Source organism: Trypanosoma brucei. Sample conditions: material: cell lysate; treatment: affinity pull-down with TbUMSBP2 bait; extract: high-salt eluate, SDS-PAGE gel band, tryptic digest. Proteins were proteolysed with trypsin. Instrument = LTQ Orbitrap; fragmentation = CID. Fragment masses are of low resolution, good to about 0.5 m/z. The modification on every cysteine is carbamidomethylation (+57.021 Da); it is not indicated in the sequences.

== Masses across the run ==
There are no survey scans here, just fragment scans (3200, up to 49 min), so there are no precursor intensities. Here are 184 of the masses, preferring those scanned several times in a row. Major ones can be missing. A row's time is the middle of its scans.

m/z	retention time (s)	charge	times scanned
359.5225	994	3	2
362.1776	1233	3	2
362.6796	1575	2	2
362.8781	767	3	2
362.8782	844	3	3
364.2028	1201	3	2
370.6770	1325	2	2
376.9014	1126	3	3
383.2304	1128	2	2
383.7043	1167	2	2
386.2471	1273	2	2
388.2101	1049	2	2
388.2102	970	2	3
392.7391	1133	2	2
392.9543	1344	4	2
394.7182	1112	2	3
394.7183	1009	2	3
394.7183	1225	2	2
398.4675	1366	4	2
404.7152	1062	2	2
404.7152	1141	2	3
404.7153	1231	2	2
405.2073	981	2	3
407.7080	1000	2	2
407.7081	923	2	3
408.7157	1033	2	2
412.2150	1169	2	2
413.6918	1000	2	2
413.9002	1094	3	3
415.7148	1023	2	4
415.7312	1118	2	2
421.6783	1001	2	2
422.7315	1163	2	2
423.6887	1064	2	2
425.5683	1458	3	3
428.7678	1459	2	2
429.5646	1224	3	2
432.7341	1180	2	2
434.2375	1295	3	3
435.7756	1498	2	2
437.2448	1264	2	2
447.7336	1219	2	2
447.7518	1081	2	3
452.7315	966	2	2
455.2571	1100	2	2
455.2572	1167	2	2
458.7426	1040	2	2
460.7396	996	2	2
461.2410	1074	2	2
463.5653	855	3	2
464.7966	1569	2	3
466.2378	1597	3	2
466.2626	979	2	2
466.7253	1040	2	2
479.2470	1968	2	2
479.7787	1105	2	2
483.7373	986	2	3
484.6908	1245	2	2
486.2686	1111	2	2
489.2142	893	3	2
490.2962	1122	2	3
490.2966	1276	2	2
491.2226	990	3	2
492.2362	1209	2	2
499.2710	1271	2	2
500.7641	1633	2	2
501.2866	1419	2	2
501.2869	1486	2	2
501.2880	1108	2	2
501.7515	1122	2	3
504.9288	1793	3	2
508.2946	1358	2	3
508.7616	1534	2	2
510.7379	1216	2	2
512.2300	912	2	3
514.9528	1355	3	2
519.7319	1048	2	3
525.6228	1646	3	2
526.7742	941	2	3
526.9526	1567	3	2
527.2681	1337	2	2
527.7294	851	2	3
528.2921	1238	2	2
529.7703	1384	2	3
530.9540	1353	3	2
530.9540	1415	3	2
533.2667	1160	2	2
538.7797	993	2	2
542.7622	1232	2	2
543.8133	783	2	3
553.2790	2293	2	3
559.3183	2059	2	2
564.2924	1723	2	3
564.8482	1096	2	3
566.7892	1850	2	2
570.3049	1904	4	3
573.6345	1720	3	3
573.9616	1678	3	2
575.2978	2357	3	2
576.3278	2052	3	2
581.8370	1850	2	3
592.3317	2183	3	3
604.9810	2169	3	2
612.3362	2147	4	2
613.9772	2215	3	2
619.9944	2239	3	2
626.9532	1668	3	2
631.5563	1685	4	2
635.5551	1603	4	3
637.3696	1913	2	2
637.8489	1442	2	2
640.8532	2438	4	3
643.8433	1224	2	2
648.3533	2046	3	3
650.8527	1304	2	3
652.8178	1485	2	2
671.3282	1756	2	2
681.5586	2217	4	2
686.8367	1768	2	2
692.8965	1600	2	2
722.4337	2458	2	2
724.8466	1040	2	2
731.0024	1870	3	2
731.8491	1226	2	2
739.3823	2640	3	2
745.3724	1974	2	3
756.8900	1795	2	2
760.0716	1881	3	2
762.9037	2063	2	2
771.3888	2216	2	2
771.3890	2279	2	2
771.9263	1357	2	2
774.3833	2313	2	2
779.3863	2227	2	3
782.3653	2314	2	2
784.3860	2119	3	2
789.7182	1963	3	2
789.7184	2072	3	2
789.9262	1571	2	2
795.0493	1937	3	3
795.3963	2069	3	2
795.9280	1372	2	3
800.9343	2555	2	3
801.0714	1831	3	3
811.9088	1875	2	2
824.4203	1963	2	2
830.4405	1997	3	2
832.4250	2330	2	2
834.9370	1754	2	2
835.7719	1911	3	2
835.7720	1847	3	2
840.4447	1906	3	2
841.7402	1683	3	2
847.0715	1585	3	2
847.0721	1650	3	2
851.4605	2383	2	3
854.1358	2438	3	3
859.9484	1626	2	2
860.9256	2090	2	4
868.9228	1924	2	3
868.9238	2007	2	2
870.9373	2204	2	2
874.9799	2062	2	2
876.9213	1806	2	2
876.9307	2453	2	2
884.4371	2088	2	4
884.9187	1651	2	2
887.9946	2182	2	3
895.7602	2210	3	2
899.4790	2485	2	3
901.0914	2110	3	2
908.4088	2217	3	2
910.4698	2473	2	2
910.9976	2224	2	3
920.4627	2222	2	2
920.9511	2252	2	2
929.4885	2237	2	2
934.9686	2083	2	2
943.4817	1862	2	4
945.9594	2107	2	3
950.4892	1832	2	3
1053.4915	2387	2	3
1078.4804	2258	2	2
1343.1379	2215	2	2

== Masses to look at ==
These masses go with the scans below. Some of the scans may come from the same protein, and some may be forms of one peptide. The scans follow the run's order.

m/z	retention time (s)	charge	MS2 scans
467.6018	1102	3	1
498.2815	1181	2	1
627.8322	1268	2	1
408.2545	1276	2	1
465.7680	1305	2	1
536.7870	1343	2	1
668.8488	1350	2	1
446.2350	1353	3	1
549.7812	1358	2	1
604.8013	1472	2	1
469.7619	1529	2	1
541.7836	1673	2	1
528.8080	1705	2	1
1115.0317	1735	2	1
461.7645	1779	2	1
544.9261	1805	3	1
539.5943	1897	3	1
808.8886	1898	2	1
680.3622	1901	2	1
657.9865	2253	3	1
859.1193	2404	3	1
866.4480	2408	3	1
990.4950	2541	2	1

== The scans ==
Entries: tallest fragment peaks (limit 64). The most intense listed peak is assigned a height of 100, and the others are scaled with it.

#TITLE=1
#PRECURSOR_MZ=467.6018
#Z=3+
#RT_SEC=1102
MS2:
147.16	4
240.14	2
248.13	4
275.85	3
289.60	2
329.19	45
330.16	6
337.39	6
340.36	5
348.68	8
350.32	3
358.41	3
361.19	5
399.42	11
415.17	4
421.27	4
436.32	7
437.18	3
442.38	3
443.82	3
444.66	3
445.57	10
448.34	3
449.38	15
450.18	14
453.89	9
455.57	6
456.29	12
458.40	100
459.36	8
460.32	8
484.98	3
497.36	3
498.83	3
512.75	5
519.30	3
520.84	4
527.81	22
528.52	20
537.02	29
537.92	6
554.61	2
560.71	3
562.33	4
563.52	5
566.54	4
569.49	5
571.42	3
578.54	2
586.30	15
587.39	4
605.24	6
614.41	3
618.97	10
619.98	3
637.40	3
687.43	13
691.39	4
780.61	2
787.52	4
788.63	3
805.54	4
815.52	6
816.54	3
Marked peaks: y1 +K 147.16 | y2 +T 248.13 | y3 +L 361.19 | y6 +NLV 687.43 | y7 +Q 815.52 | y9^2+ +EK 537.02 | b3 +RGD 329.19 | b4 +E 458.40 | b5 +K 586.30 | b9^2+ 520.84 | y7-H2O^2+ 399.42 | y9-H2O^2+ 527.81 | b11-H2O^2+ 618.97 | b4 isotope 459.36 | b5 isotope 587.39 | y7 isotope 816.54
Leading candidate: RGDEKQNLVLTK
Estimated probability: 0.99
Source protein: Acid phosphatase, putative (Tb10.6k15.3720, Q38AR1)

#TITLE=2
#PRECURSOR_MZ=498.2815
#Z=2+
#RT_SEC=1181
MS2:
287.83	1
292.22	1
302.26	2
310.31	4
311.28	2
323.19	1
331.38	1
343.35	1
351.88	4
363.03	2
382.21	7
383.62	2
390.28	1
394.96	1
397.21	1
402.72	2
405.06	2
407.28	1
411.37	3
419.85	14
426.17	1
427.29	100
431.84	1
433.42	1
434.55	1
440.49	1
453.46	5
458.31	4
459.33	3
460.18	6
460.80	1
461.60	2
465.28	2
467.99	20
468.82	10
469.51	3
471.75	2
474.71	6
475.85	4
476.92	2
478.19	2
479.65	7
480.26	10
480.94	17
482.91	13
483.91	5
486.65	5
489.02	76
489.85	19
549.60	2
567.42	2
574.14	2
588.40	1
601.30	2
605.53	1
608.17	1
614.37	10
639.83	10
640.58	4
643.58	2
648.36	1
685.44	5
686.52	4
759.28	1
Marked peaks: y5 614.37 | y6 +A 685.44 | y8^2+ +PA 427.29 | b5 382.21 | precursor-H2O^2+ 489.02
Leading candidate: AAPAAPELQK
Estimated probability: 0.85
Close rivals: anything else (0.15)
Source protein: 3-hydroxyacyl-CoA dehydrogenase C-terminal domain-containing protein (Tb10.70.3190, Q38BJ2)

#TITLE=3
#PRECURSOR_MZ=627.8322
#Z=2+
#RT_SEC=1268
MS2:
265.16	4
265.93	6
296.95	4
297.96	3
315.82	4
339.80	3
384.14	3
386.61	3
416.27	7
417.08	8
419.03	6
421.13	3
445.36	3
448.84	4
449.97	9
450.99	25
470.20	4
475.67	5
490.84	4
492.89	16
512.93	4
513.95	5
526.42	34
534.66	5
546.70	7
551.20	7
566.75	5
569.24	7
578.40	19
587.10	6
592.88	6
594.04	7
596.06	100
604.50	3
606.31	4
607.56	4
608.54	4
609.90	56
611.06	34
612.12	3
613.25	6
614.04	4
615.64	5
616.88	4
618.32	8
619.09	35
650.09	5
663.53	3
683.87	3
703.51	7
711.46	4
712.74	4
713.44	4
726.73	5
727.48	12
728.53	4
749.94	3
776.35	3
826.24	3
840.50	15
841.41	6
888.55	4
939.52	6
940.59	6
Marked peaks: y3 +M[Oxidation]KR 449.97 | y4 +Y 613.25 | y5 +N 727.48 | y6 +L 840.50 | y7 +V 939.52 | y9^2+ +SE 578.40 | precursor-H2O^2+ 619.09 | y5 isotope 728.53 | y6 isotope 841.41
Leading candidate: VSEVLNYM[Oxidation]KR
Estimated probability: 0.90
Source protein: Acid phosphatase, putative (Tb10.6k15.3720, Q38AR1)

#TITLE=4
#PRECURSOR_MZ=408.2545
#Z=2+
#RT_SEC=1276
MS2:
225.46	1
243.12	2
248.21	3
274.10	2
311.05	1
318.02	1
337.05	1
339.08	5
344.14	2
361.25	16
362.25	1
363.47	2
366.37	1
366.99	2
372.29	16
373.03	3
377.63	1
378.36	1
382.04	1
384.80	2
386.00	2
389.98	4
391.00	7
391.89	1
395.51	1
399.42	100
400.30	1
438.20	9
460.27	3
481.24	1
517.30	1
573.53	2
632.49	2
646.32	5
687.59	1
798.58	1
Marked peaks: y2 +TK 248.21 | y3 +L 361.25 | y4 +V 460.27 | b3-NH3 339.08 | b4-NH3 438.20 | precursor-H2O^2+ 399.42 | y3 isotope 362.25
Leading candidate: QNLVLTK
Estimated probability: 0.99
Source protein: Acid phosphatase, putative (Tb10.6k15.3720, Q38AR1)

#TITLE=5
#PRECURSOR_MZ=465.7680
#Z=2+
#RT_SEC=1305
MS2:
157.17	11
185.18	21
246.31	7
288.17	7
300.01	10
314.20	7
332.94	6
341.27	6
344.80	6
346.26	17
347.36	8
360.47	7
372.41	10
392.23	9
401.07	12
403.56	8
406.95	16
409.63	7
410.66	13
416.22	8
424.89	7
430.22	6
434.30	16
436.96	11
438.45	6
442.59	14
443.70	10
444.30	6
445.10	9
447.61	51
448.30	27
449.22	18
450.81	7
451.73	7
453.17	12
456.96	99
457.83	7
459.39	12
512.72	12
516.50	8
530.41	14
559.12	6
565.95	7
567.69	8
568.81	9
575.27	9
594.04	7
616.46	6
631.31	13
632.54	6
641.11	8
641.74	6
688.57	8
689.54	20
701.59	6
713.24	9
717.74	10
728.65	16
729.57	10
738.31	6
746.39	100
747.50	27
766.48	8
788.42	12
Marked peaks: y4 346.26 | y5 +L 459.39 | y6 +A 530.41 | y7 +T 631.31 | y8 +D 746.39 | y9^2+ +I 430.22 | b2 +AI 185.18 | b3 +D 300.01 | b4 +T 401.07 | b8 713.24 | b9-H2O 766.48 | a2 157.17 | a5 444.30 | precursor-H2O^2+ 456.96 | y8 isotope 747.50
Leading candidate: AIDTALGAAK
Estimated probability: 0.99
Source protein: Multifunctional fusion protein (Tb10.70.4280, Q38BS5)

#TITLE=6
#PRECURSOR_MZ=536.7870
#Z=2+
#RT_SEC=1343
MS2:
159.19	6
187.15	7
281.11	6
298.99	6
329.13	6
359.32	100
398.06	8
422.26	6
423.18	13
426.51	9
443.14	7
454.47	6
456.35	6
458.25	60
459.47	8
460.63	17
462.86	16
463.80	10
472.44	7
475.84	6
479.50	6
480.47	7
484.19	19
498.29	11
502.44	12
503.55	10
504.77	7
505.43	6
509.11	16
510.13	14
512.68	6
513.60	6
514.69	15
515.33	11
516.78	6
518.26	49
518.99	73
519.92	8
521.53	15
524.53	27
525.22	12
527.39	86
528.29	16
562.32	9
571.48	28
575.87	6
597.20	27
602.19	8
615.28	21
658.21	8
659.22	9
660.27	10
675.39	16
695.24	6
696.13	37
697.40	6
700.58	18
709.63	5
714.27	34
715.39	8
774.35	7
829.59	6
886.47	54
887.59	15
Marked peaks: y3 +PSR 359.32 | y4 +V 458.25 | y5 +I 571.48 | y6 +E 700.58 | y7 +E 829.59 | y8 +G 886.47 | b2 +SV 187.15 | b5 +GEE 502.44 | b6 +I 615.28 | b7 +V 714.27 | b5-H2O 484.19 | b6-H2O 597.20 | a2 159.19 | precursor-H2O^2+ 527.39 | b7 isotope 715.39 | y8 isotope 887.59
Leading candidate: SVGEEIVPSR
Estimated probability: 0.99
Source protein: Acid phosphatase, putative (Tb10.6k15.3720, Q38AR1)

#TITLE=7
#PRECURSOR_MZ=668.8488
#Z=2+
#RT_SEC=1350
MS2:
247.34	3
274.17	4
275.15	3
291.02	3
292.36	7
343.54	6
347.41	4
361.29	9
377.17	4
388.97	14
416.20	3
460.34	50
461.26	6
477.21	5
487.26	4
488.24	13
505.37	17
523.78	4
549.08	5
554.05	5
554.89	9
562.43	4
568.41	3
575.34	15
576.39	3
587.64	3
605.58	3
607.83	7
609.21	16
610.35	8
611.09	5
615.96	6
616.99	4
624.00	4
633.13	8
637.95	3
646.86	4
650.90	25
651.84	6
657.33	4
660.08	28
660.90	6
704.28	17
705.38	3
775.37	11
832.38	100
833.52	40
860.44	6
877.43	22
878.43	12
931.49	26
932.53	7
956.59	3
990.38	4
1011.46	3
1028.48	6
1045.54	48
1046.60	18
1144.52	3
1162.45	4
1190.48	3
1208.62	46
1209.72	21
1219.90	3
Marked peaks: y4 460.34 | y5 +D 575.34 | y6 +E 704.28 | y7 +A 775.37 | y8 +G 832.38 | y9 +V 931.49 | y10 +N 1045.54 | y11 +Y 1208.62 | b4 505.37 | b5 +G 562.43 | b8 +AED 877.43 | b9 +L 990.38 | b11 +TA 1162.45 | y10-NH3 1028.48 | b2-H2O 274.17 | b4-H2O 487.26 | b4-NH3 488.24 | b8-NH3 860.44 | b11-H2O 1144.52 | a4 477.21 | precursor-H2O^2+ 660.08 | y4 isotope 461.26 | y5 isotope 576.39 | y6 isotope 705.38 | y8 isotope 833.52 | b8 isotope 878.43 | y9 isotope 932.53 | y10 isotope 1046.60 | y11 isotope 1209.72
Leading candidate: KYNVGAEDLTAR
Estimated probability: 0.99
Source protein: Acid phosphatase, putative (Tb10.6k15.3720, Q38AR1)

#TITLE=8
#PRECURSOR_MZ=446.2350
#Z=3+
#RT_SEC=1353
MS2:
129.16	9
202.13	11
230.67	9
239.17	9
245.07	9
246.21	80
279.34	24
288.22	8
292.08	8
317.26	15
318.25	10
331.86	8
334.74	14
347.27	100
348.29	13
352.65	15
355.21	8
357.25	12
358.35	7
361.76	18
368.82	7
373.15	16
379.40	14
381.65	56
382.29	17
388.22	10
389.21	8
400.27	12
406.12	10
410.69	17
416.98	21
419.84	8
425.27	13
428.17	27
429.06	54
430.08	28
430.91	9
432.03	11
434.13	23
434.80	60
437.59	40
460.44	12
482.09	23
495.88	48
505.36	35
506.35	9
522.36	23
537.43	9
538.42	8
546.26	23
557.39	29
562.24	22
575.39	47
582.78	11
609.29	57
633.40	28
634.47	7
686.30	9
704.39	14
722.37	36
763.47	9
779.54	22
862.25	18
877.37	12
The same neutral mass as scan 7, in a different charge state and at about the same time. The peaks in common include that scan's b4, b8, y4, y5 and y6.
Marked peaks: y2 +AR 246.21 | y3 +T 347.27 | y4 +L 460.44 | y4^2+ 230.67 | y5 +D 575.39 | y5^2+ 288.22 | y6 +E 704.39 | y6^2+ 352.65 | y8^2+ +GA 416.98 | b4 505.36 | b6 +GA 633.40 | b6^2+ 317.26 | b7^2+ +E 381.65 | b8 +D 877.37 | b9^2+ +L 495.88 | b10^2+ +T 546.26 | y5-H2O 557.39 | b10-H2O^2+ 537.43 | y7^2+ or b3-H2O 388.22 | b4 isotope 506.35 | b6 isotope 634.47
Leading candidate: KYNVGAEDLTAR
Estimated probability: 0.99
Source protein: Acid phosphatase, putative (Tb10.6k15.3720, Q38AR1)

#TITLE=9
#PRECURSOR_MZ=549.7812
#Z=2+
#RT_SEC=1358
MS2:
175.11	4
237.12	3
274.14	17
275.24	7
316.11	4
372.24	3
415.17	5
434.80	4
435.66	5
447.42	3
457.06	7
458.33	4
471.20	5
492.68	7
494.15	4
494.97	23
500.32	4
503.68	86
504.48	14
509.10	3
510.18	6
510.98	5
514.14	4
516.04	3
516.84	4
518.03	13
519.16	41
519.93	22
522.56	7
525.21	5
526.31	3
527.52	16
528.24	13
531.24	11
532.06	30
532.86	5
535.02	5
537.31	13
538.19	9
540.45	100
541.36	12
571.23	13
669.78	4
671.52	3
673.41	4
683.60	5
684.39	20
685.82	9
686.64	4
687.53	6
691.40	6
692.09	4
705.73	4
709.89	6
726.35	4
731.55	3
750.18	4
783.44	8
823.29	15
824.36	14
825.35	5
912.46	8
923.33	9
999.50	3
Against scan 3, this peptide measures about 156.10 Da lighter. Shifted by that mass: scan 3's y5 to 571.23 (y4 here), y6 to 684.39 (y5 here), y7 to 783.44 (y6 here).
Marked peaks: y4 571.23 | y5 +L 684.39 | y6 +V 783.44 | y7 +E 912.46 | y8 +S 999.50 | b3 +VSE 316.11 | b4 +V 415.17 | b5 +L 528.24 | precursor-H2O^2+ 540.45
Leading candidate: VSEVLNYM[Oxidation]K
Estimated probability: 0.99
Source protein: Acid phosphatase, putative (Tb10.6k15.3720, Q38AR1)

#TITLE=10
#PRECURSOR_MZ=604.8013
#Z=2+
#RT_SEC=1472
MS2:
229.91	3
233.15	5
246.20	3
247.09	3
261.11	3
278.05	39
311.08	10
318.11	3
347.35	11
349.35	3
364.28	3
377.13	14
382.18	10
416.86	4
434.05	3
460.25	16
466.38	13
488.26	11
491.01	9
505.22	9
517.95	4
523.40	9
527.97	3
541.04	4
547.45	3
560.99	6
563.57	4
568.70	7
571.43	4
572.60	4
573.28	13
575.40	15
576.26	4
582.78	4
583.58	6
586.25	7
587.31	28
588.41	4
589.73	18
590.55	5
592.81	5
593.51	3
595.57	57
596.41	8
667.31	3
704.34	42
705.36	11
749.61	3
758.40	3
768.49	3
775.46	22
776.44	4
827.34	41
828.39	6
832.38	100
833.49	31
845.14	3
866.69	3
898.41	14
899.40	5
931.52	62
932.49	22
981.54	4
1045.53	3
Relative to scan 7, this peptide measures about 128.10 Da lighter. Shared peaks include scan 7's y4, y5, y6, y7, y8, y9 and y10. Moved by the same mass: scan 7's b4 to 377.13 (b3 here), b5 to 434.05 (b4 here).
Marked peaks: y2 +AR 246.20 | y3 +T 347.35 | y4 +L 460.25 | y5 +D 575.40 | y6 +E 704.34 | y7 +A 775.46 | y8 +G 832.38 | y9 +V 931.52 | y9^2+ 466.38 | y10 +N 1045.53 | y10^2+ 523.40 | b2 +YN 278.05 | b3 +V 377.13 | b4 +G 434.05 | b5 +A 505.22 | y7-NH3 758.40 | b2-NH3 261.11 | b5-NH3 488.26 | precursor-H2O^2+ 595.57 | y5 isotope 576.26 | y6 isotope 705.36 | y7 isotope 776.44 | y8 isotope 833.49 | y9 isotope 932.49
Leading candidate: YNVGAEDLTAR
Estimated probability: 0.99
Source protein: Acid phosphatase, putative (Tb10.6k15.3720, Q38AR1)

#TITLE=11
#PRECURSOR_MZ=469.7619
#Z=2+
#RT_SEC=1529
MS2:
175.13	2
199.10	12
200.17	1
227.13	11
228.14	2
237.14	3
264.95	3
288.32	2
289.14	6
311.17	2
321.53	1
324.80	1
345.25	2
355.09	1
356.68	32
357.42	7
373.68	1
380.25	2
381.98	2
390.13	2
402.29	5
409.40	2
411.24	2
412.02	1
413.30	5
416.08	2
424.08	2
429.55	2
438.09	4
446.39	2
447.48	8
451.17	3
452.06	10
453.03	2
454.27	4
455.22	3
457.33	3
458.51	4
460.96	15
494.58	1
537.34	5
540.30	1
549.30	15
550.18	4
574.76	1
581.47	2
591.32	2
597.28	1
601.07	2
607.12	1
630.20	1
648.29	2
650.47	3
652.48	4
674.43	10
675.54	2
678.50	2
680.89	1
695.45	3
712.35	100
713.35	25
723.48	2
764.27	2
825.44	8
Marked peaks: y2 +NR 289.14 | y3 +L 402.29 | y4 +M[Oxidation] 549.30 | y5 +Y 712.35 | y5^2+ 356.68 | y6 +L 825.44 | y6^2+ 413.30 | b2 +IL 227.13 | b4 +YM[Oxidation] 537.34 | b5 +L 650.47 | b6 +N 764.27 | a2 199.10 | precursor-H2O^2+ 460.96 | y4 isotope 550.18 | y5 isotope 713.35
Leading candidate: ILYM[Oxidation]LNR
Estimated probability: 0.99
Source protein: Acid phosphatase, putative (Tb10.6k15.3720, Q38AR1)

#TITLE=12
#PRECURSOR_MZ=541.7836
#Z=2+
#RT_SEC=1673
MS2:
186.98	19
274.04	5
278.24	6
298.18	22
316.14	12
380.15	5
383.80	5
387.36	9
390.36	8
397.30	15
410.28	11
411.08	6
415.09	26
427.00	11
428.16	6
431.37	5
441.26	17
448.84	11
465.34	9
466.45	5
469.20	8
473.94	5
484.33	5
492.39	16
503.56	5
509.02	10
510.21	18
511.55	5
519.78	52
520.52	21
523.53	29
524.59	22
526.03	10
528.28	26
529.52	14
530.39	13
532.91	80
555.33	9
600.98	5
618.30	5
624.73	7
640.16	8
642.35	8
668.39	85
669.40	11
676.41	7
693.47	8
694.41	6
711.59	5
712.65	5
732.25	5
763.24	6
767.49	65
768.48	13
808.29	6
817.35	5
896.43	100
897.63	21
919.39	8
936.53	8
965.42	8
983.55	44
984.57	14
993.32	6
Relative to scan 9, the neutral mass is about 16.00 Da lighter. Recurring here: scan 9's b3, b4 and b5. Moved by the same mass: that scan's y4 to 555.33, y5 to 668.39, y6 to 767.49, y7 to 896.43, y8 to 983.55.
Marked peaks: y3 +YMK 441.26 | y4 +N 555.33 | y5 +L 668.39 | y6 +V 767.49 | y7 +E 896.43 | y7^2+ 448.84 | y8 +S 983.55 | y8^2+ 492.39 | b2 +VS 186.98 | b3 +E 316.14 | b4 +V 415.09 | b5 +L 528.28 | b6 +N 642.35 | b8 +YM 936.53 | y8-H2O 965.42 | b3-H2O 298.18 | b4-H2O 397.30 | b5-H2O 510.21 | b8-NH3 919.39 | precursor-H2O^2+ 532.91 | y5 isotope 669.40 | y6 isotope 768.48 | y8 isotope 984.57
Leading candidate: VSEVLNYMK
Estimated probability: 0.99
Source protein: Acid phosphatase, putative (Tb10.6k15.3720, Q38AR1)

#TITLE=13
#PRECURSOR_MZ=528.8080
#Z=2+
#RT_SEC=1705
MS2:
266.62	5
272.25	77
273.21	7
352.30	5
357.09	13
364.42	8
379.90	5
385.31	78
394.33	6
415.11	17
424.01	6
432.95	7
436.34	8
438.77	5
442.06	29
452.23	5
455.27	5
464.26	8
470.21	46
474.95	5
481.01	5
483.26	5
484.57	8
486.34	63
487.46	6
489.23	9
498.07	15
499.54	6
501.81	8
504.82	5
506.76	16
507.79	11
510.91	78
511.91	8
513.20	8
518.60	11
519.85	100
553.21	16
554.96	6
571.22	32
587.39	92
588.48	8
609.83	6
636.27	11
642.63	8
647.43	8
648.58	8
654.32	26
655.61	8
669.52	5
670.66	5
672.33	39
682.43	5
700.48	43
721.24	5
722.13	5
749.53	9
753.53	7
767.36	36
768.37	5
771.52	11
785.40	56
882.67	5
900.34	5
Marked peaks: y2 +PR 272.25 | y3 +L 385.31 | y4 +T 486.34 | y5 +T 587.39 | y6 +L 700.48 | y7 +A 771.52 | b4 357.09 | b5 +L 470.21 | b6 +T 571.22 | b7 +T 672.33 | b8 +L 785.40 | y6-H2O 682.43 | y7-H2O 753.53 | b5-H2O 452.23 | b7-H2O 654.32 | precursor-H2O^2+ 519.85 | y4 isotope 487.46 | y5 isotope 588.48
Leading candidate: GVEALTTLPR
Estimated probability: 0.99
Source protein: Leucine-rich repeat protein (LRRP), putative (Tb09.160.3410, Q38F63)

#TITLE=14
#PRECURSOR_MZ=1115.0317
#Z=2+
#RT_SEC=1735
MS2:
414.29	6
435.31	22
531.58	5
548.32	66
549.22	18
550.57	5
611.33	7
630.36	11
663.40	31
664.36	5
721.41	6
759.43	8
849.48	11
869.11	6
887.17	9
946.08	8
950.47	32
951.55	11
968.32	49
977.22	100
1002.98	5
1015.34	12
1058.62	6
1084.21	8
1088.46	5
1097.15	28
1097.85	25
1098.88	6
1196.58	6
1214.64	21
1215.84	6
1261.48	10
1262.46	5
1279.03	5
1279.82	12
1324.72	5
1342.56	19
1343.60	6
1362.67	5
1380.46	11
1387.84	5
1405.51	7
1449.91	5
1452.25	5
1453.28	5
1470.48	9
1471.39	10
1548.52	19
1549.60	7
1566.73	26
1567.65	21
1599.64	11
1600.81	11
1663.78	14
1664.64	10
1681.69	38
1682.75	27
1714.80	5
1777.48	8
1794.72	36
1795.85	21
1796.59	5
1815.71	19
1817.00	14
Marked peaks: y3 +PYR 435.31 | y4 +L 548.32 | y5 +D 663.40 | y7 +SV 849.48 | y8 +T 950.47 | y10 +TY 1214.64 | y11 +Q 1342.56 | y12 +Q 1470.48 | y13 +E 1599.64 | y14 +D 1714.80 | y15 +T 1815.71 | y16^2+ +H 977.22 | y17^2+ +Y 1058.62 | b3 +LYH 414.29 | b5 +TD 630.36 | b6 +E 759.43 | b7 +Q 887.17 | b8 +Q 1015.34 | b11 +TYT 1380.46 | b13 +SV 1566.73 | b14 +D 1681.69 | b15 +L 1794.72 | y10-H2O 1196.58 | y11-H2O 1324.72 | b10-H2O 1261.48 | b11-H2O 1362.67 | b13-H2O 1548.52 | b14-H2O 1663.78 | a9 1088.46 | y4 isotope 549.22 | y5 isotope 664.36 | y8 isotope 951.55 | y10 isotope 1215.84 | y11 isotope 1343.60 | y12 isotope 1471.39 | b13 isotope 1567.65 | y13 isotope 1600.81 | b14-H2O isotope 1664.64 | b14 isotope 1682.75 | b15 isotope 1795.85
Leading candidate: LYHTDEQQTYTSVDLPYR
Estimated probability: 0.99
Source protein: Acid phosphatase, putative (Tb10.6k15.3720, Q38AR1)

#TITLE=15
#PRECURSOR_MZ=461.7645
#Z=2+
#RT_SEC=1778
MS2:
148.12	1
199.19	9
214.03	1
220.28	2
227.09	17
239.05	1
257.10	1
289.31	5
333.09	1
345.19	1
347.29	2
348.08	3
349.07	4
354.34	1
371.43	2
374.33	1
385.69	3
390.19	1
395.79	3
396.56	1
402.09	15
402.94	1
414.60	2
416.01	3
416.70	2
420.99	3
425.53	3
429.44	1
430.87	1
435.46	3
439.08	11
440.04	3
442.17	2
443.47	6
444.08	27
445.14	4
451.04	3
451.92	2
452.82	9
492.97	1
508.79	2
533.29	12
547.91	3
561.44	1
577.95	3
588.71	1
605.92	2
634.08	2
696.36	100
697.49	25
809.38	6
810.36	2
Relative to scan 11, this peptide measures about 15.99 Da lighter. The peaks in common include that scan's b2 and y3. Shifted by that mass: scan 11's y4 to 533.29, y5 to 696.36, y6 to 809.38.
Marked peaks: y3 +LNR 402.09 | y4 +M 533.29 | y5 +Y 696.36 | y6 +L 809.38 | b2 +IL 227.09 | a2 199.19 | precursor-H2O^2+ 452.82 | y3 isotope 402.94 | y5 isotope 697.49 | y6 isotope 810.36
Leading candidate: ILYMLNR
Estimated probability: 0.99
Source protein: Acid phosphatase, putative (Tb10.6k15.3720, Q38AR1)

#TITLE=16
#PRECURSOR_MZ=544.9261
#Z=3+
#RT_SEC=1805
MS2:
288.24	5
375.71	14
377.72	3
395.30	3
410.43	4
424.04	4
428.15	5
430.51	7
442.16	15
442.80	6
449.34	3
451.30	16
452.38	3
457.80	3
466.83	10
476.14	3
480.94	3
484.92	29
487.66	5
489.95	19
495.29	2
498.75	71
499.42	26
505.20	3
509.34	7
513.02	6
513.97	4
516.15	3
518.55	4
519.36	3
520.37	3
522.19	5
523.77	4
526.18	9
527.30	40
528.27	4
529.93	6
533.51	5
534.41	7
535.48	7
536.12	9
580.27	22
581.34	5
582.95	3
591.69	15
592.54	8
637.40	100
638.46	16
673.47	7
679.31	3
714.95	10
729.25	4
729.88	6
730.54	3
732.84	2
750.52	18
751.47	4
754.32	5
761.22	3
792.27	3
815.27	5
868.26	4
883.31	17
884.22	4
Marked peaks: y2 +LR 288.24 | y3 +Y 451.30 | y4 +E 580.27 | y5 +G 637.40 | y6 +L 750.52 | y6^2+ 375.71 | y11^2+ 714.95 | y12^3+ +M[Oxidation] 526.18 | b6 754.32 | b7 +E 883.31 | b7^2+ 442.16 | b8^2+ +L 498.75 | b9^2+ +G 527.30 | b10^2+ +E 591.69 | b8-H2O^2+ 489.95 | y3 isotope 452.38 | y4 isotope 581.34 | y5 isotope 638.46 | y6 isotope 751.47 | b7 isotope 884.22
Leading candidate: GM[Oxidation]KEEYELGEYLR
Estimated probability: 0.99
Source protein: Acid phosphatase, putative (Tb10.6k15.3720, Q38AR1)

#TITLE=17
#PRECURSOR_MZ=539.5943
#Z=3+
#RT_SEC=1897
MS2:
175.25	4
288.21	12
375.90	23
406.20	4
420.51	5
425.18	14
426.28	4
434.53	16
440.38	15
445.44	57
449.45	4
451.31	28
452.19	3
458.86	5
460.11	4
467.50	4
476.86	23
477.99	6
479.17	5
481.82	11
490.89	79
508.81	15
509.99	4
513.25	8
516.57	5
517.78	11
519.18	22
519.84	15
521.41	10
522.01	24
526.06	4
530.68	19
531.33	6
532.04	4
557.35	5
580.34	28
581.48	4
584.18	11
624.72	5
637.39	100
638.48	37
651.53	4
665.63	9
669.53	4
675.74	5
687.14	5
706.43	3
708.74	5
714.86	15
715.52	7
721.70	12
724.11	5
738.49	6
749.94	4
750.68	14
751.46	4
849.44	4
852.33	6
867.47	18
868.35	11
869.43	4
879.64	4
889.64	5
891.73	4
Compared with scan 16, the neutral mass is about 16.00 Da lighter. The peaks in common include that scan's y2, y3, y4, y5, y6^2+ and y11^2+. Shifted by that mass, divided by the ion's charge: scan 16's b6 to 738.49, b7 to 867.47, b7^2+ to 434.53, b8^2+ to 490.89, b9^2+ to 519.18.
Marked peaks: y1 +R 175.25 | y2 +L 288.21 | y3 +Y 451.31 | y4 +E 580.34 | y5 +G 637.39 | y6^2+ +L 375.90 | y7 +E 879.64 | y7^2+ 440.38 | y8^2+ +Y 522.01 | y11^2+ +KEE 714.86 | b6 738.49 | b7 +E 867.47 | b7^2+ 434.53 | b8^2+ +L 490.89 | b9^2+ +G 519.18 | b10^2+ +E 584.18 | b11^2+ +Y 665.63 | b12^2+ +L 721.70 | b5-H2O 557.35 | b7-H2O^2+ 425.18 | b8-H2O^2+ 481.82 | y3 isotope 452.19 | y4 isotope 581.48 | y5 isotope 638.48 | b7 isotope 868.35
Leading candidate: GMKEEYELGEYLR
Estimated probability: 0.99
Source protein: Acid phosphatase, putative (Tb10.6k15.3720, Q38AR1)

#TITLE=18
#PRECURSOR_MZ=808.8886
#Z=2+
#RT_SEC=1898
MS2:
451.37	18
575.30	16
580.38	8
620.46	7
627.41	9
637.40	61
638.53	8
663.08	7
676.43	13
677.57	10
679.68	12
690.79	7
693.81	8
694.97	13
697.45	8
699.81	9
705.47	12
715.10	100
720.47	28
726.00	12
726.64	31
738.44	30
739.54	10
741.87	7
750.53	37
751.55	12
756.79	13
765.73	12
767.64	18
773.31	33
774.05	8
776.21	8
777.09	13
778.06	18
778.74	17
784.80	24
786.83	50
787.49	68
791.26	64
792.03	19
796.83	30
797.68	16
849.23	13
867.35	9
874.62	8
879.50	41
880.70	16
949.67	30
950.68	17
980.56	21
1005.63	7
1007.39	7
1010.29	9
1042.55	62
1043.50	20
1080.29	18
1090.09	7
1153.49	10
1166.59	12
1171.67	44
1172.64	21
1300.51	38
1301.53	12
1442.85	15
The same neutral mass as scan 17, at another charge and at about the same time. Recurring here: that scan's b6, b7, y3, y4, y5, y7 and y11^2+.
Marked peaks: y3 +YLR 451.37 | y4 +E 580.38 | y5 +G 637.40 | y6 +L 750.53 | y7 +E 879.50 | y8 +Y 1042.55 | y9 +E 1171.67 | y10 +E 1300.51 | y11^2+ +K 715.10 | b5 575.30 | b6 +Y 738.44 | b7 +E 867.35 | b8 +L 980.56 | b10 +GE 1166.59 | b12 +YL 1442.85 | y5-NH3 620.46 | b6-H2O 720.47 | y5 isotope 638.53 | b6 isotope 739.54 | y6 isotope 751.55 | y7 isotope 880.70 | y8 isotope 1043.50 | y9 isotope 1172.64 | y10 isotope 1301.53
Leading candidate: GMKEEYELGEYLR
Estimated probability: 0.99
Source protein: Acid phosphatase, putative (Tb10.6k15.3720, Q38AR1)

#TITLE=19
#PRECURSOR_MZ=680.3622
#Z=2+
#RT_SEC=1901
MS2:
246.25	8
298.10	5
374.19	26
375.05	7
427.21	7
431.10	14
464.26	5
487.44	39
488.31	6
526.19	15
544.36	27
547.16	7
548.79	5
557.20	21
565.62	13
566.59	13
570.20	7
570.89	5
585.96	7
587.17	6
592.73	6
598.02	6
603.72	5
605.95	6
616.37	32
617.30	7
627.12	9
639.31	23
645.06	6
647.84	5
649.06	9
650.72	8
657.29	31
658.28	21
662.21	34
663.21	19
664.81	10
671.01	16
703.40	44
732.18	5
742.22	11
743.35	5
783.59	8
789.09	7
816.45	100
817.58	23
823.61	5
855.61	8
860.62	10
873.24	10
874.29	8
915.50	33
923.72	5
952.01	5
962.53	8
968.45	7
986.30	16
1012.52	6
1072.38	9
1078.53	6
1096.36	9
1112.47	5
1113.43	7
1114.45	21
Marked peaks: y2 +AR 246.25 | y3 +Q 374.19 | y4 +L 487.44 | y5 +E 616.37 | y6 +S 703.40 | y7 +L 816.45 | y8 +V 915.50 | y10^2+ +SE 566.59 | b5 544.36 | b6 +L 657.29 | b10 1114.45 | b3-H2O 298.10 | b4-H2O 427.21 | b5-H2O 526.19 | b6-H2O 639.31 | b9-H2O 968.45 | y3 isotope 375.05 | y4 isotope 488.31 | y5 isotope 617.30 | y7 isotope 817.58
Leading candidate: IDSEVLSELQAR
Estimated probability: 0.99
Source protein: Leucine-rich repeat protein (LRRP), putative (Tb09.160.3410, Q38F63)

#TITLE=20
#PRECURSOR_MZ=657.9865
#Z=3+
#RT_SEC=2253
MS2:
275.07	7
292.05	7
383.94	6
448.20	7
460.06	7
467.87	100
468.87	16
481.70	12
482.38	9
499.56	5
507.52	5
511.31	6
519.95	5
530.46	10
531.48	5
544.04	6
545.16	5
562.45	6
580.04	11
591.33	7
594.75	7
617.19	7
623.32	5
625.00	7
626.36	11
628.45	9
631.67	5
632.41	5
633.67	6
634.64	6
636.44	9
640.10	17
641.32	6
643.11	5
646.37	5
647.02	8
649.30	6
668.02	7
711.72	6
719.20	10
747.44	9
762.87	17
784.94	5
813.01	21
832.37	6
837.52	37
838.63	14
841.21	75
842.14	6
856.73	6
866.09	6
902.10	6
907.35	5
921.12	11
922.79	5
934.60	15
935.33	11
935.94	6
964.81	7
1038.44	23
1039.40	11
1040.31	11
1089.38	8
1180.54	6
Marked peaks: y7 837.52 | y8 +P 934.60 | y8^2+ 467.87 | y10 +DM 1180.54 | y12^2+ +EK 719.20 | y13^2+ +S 762.87 | y15^2+ +GV 841.21 | y16^2+ +C 921.12 | b2 +MC 292.05 | b4 +GV 448.20 | b8 907.35 | b9 +M 1038.44 | b9^2+ 519.95 | y7 isotope 838.63 | b9 isotope 1039.40
Leading candidate: MCGVSEKDMPPVYAFLK
Estimated probability: 0.99
Source protein: Acid phosphatase, putative (Tb10.6k15.3720, Q38AR1)

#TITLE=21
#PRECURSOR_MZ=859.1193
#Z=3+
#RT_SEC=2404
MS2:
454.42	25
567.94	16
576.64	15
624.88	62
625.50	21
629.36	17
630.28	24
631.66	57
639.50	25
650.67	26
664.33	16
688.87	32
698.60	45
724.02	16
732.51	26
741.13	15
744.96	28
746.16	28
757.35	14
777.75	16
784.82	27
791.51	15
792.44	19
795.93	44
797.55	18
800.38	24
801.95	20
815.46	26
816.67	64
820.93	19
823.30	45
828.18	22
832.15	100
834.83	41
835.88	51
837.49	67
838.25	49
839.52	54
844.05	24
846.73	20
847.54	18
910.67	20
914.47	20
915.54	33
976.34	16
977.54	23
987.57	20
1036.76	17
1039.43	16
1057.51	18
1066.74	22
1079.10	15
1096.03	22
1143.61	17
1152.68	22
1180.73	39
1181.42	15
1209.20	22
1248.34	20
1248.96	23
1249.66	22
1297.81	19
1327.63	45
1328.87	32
Marked peaks: y8 816.67 | y10 +GY 1036.76 | y12^2+ +PD 624.88 | y13^2+ +F 698.60 | b12 1180.73 | b13 +F 1327.63 | b13^2+ 664.33 | b22^2+ 1096.03 | b23^2+ +L 1152.68
Leading candidate: ILQSAQAVAQGLFPDGYGPGGYLPR
Estimated probability: 0.90
Source protein: Acid phosphatase, putative (Tb10.6k15.3720, Q38AR1)

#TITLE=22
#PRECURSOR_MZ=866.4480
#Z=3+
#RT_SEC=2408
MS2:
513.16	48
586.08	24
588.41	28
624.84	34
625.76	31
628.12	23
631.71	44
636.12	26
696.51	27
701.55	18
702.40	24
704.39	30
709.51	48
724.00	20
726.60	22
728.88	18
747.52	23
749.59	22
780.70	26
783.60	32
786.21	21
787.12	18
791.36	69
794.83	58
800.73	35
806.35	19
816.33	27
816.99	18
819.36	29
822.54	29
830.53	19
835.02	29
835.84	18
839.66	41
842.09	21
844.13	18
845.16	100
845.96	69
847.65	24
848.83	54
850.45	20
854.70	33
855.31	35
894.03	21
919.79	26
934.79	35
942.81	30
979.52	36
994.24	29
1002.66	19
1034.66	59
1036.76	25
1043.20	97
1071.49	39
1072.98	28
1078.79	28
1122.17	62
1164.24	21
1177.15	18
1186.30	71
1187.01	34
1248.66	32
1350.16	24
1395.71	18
Marked peaks: -
Leading candidate: unidentified

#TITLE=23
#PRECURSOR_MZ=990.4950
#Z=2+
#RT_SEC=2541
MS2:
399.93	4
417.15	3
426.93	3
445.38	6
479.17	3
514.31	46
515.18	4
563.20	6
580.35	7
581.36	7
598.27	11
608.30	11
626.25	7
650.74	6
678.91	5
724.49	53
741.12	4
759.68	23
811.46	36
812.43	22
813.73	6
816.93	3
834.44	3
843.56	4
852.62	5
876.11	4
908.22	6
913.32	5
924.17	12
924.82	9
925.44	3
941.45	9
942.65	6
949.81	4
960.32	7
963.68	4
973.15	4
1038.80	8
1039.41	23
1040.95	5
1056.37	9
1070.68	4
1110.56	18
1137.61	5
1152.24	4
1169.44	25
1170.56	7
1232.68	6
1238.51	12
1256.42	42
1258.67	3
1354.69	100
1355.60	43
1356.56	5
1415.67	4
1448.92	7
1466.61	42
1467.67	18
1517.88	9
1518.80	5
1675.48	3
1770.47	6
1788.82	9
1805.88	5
Marked peaks: y3 +ELR 417.15 | y4 +P 514.31 | y6 +PI 724.49 | y7 +S 811.46 | y9 +DL 1039.41 | y10 +A 1110.56 | y12 +PF 1354.69 | y13 +Y 1517.88 | y13^2+ 759.68 | y15^2+ +GE 852.62 | b5 626.25 | b8 +PFA 941.45 | b9 +D 1056.37 | b10 +L 1169.44 | b11 +S 1256.42 | b13 +PI 1466.61 | b16 +PEL 1805.88 | b5-H2O 608.30 | b11-H2O 1238.51 | b16-NH3 1788.82 | a5 598.27 | a8 913.32 | y4 isotope 515.18 | y7 isotope 812.43 | b10 isotope 1170.56 | y12 isotope 1355.60 | b13 isotope 1467.67 | y13 isotope 1518.80
Leading candidate: FEGEYPFADLSPIPELR
Estimated probability: 0.99
Source protein: Leucine-rich repeat protein (LRRP), putative (Tb09.160.3410, Q38F63)

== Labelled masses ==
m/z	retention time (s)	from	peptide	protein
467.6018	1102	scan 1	RGDEKQNLVLTK	Acid phosphatase, putative (Q38AR1)
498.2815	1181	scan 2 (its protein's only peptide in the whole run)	AAPAAPELQK	3-hydroxyacyl-CoA dehydrogenase C-terminal domain-containing protein (Q38BJ2) (rests on one peptide)
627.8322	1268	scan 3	VSEVLNYM[Oxidation]KR	Acid phosphatase, putative (Q38AR1)
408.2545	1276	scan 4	QNLVLTK	Acid phosphatase, putative (Q38AR1)
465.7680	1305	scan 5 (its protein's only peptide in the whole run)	AIDTALGAAK	Multifunctional fusion protein (Q38BS5) (rests on one peptide)
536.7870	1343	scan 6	SVGEEIVPSR	Acid phosphatase, putative (Q38AR1)
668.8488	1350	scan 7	KYNVGAEDLTAR	Acid phosphatase, putative (Q38AR1)
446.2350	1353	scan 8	KYNVGAEDLTAR	Acid phosphatase, putative (Q38AR1)
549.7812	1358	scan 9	VSEVLNYM[Oxidation]K	Acid phosphatase, putative (Q38AR1)
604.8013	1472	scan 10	YNVGAEDLTAR	Acid phosphatase, putative (Q38AR1)
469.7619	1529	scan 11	ILYM[Oxidation]LNR	Acid phosphatase, putative (Q38AR1)
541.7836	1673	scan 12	VSEVLNYMK	Acid phosphatase, putative (Q38AR1)
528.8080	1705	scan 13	GVEALTTLPR	Leucine-rich repeat protein (LRRP), putative (Q38F63)
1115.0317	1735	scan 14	LYHTDEQQTYTSVDLPYR	Acid phosphatase, putative (Q38AR1)
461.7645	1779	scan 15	ILYMLNR	Acid phosphatase, putative (Q38AR1)
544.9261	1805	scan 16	GM[Oxidation]KEEYELGEYLR	Acid phosphatase, putative (Q38AR1)
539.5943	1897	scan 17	GMKEEYELGEYLR	Acid phosphatase, putative (Q38AR1)
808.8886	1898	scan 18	GMKEEYELGEYLR	Acid phosphatase, putative (Q38AR1)
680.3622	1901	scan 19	IDSEVLSELQAR	Leucine-rich repeat protein (LRRP), putative (Q38F63)
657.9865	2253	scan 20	MCGVSEKDMPPVYAFLK	Acid phosphatase, putative (Q38AR1)
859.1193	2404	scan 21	ILQSAQAVAQGLFPDGYGPGGYLPR	Acid phosphatase, putative (Q38AR1)
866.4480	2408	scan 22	unassigned	-
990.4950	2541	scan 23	FEGEYPFADLSPIPELR	Leucine-rich repeat protein (LRRP), putative (Q38F63)

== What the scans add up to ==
- Scans 1, 3, 4, 6, 7, 8, 9, 10, 11, 12, 14, 15, 16, 17, 18, 20 and 21: 12 peptides of Acid phosphatase, putative (Tb10.6k15.3720, Q38AR1). These scans cover residues 42-53, 82-106, 132-156, 204-230, 271-295 and 361-370 of its 435 residues.
- Scans 13, 19 and 23: 3 peptides of Leucine-rich repeat protein (LRRP), putative (Tb09.160.3410, Q38F63). These scans cover residues 67-83, 453-462 and 473-484 of its 490 residues.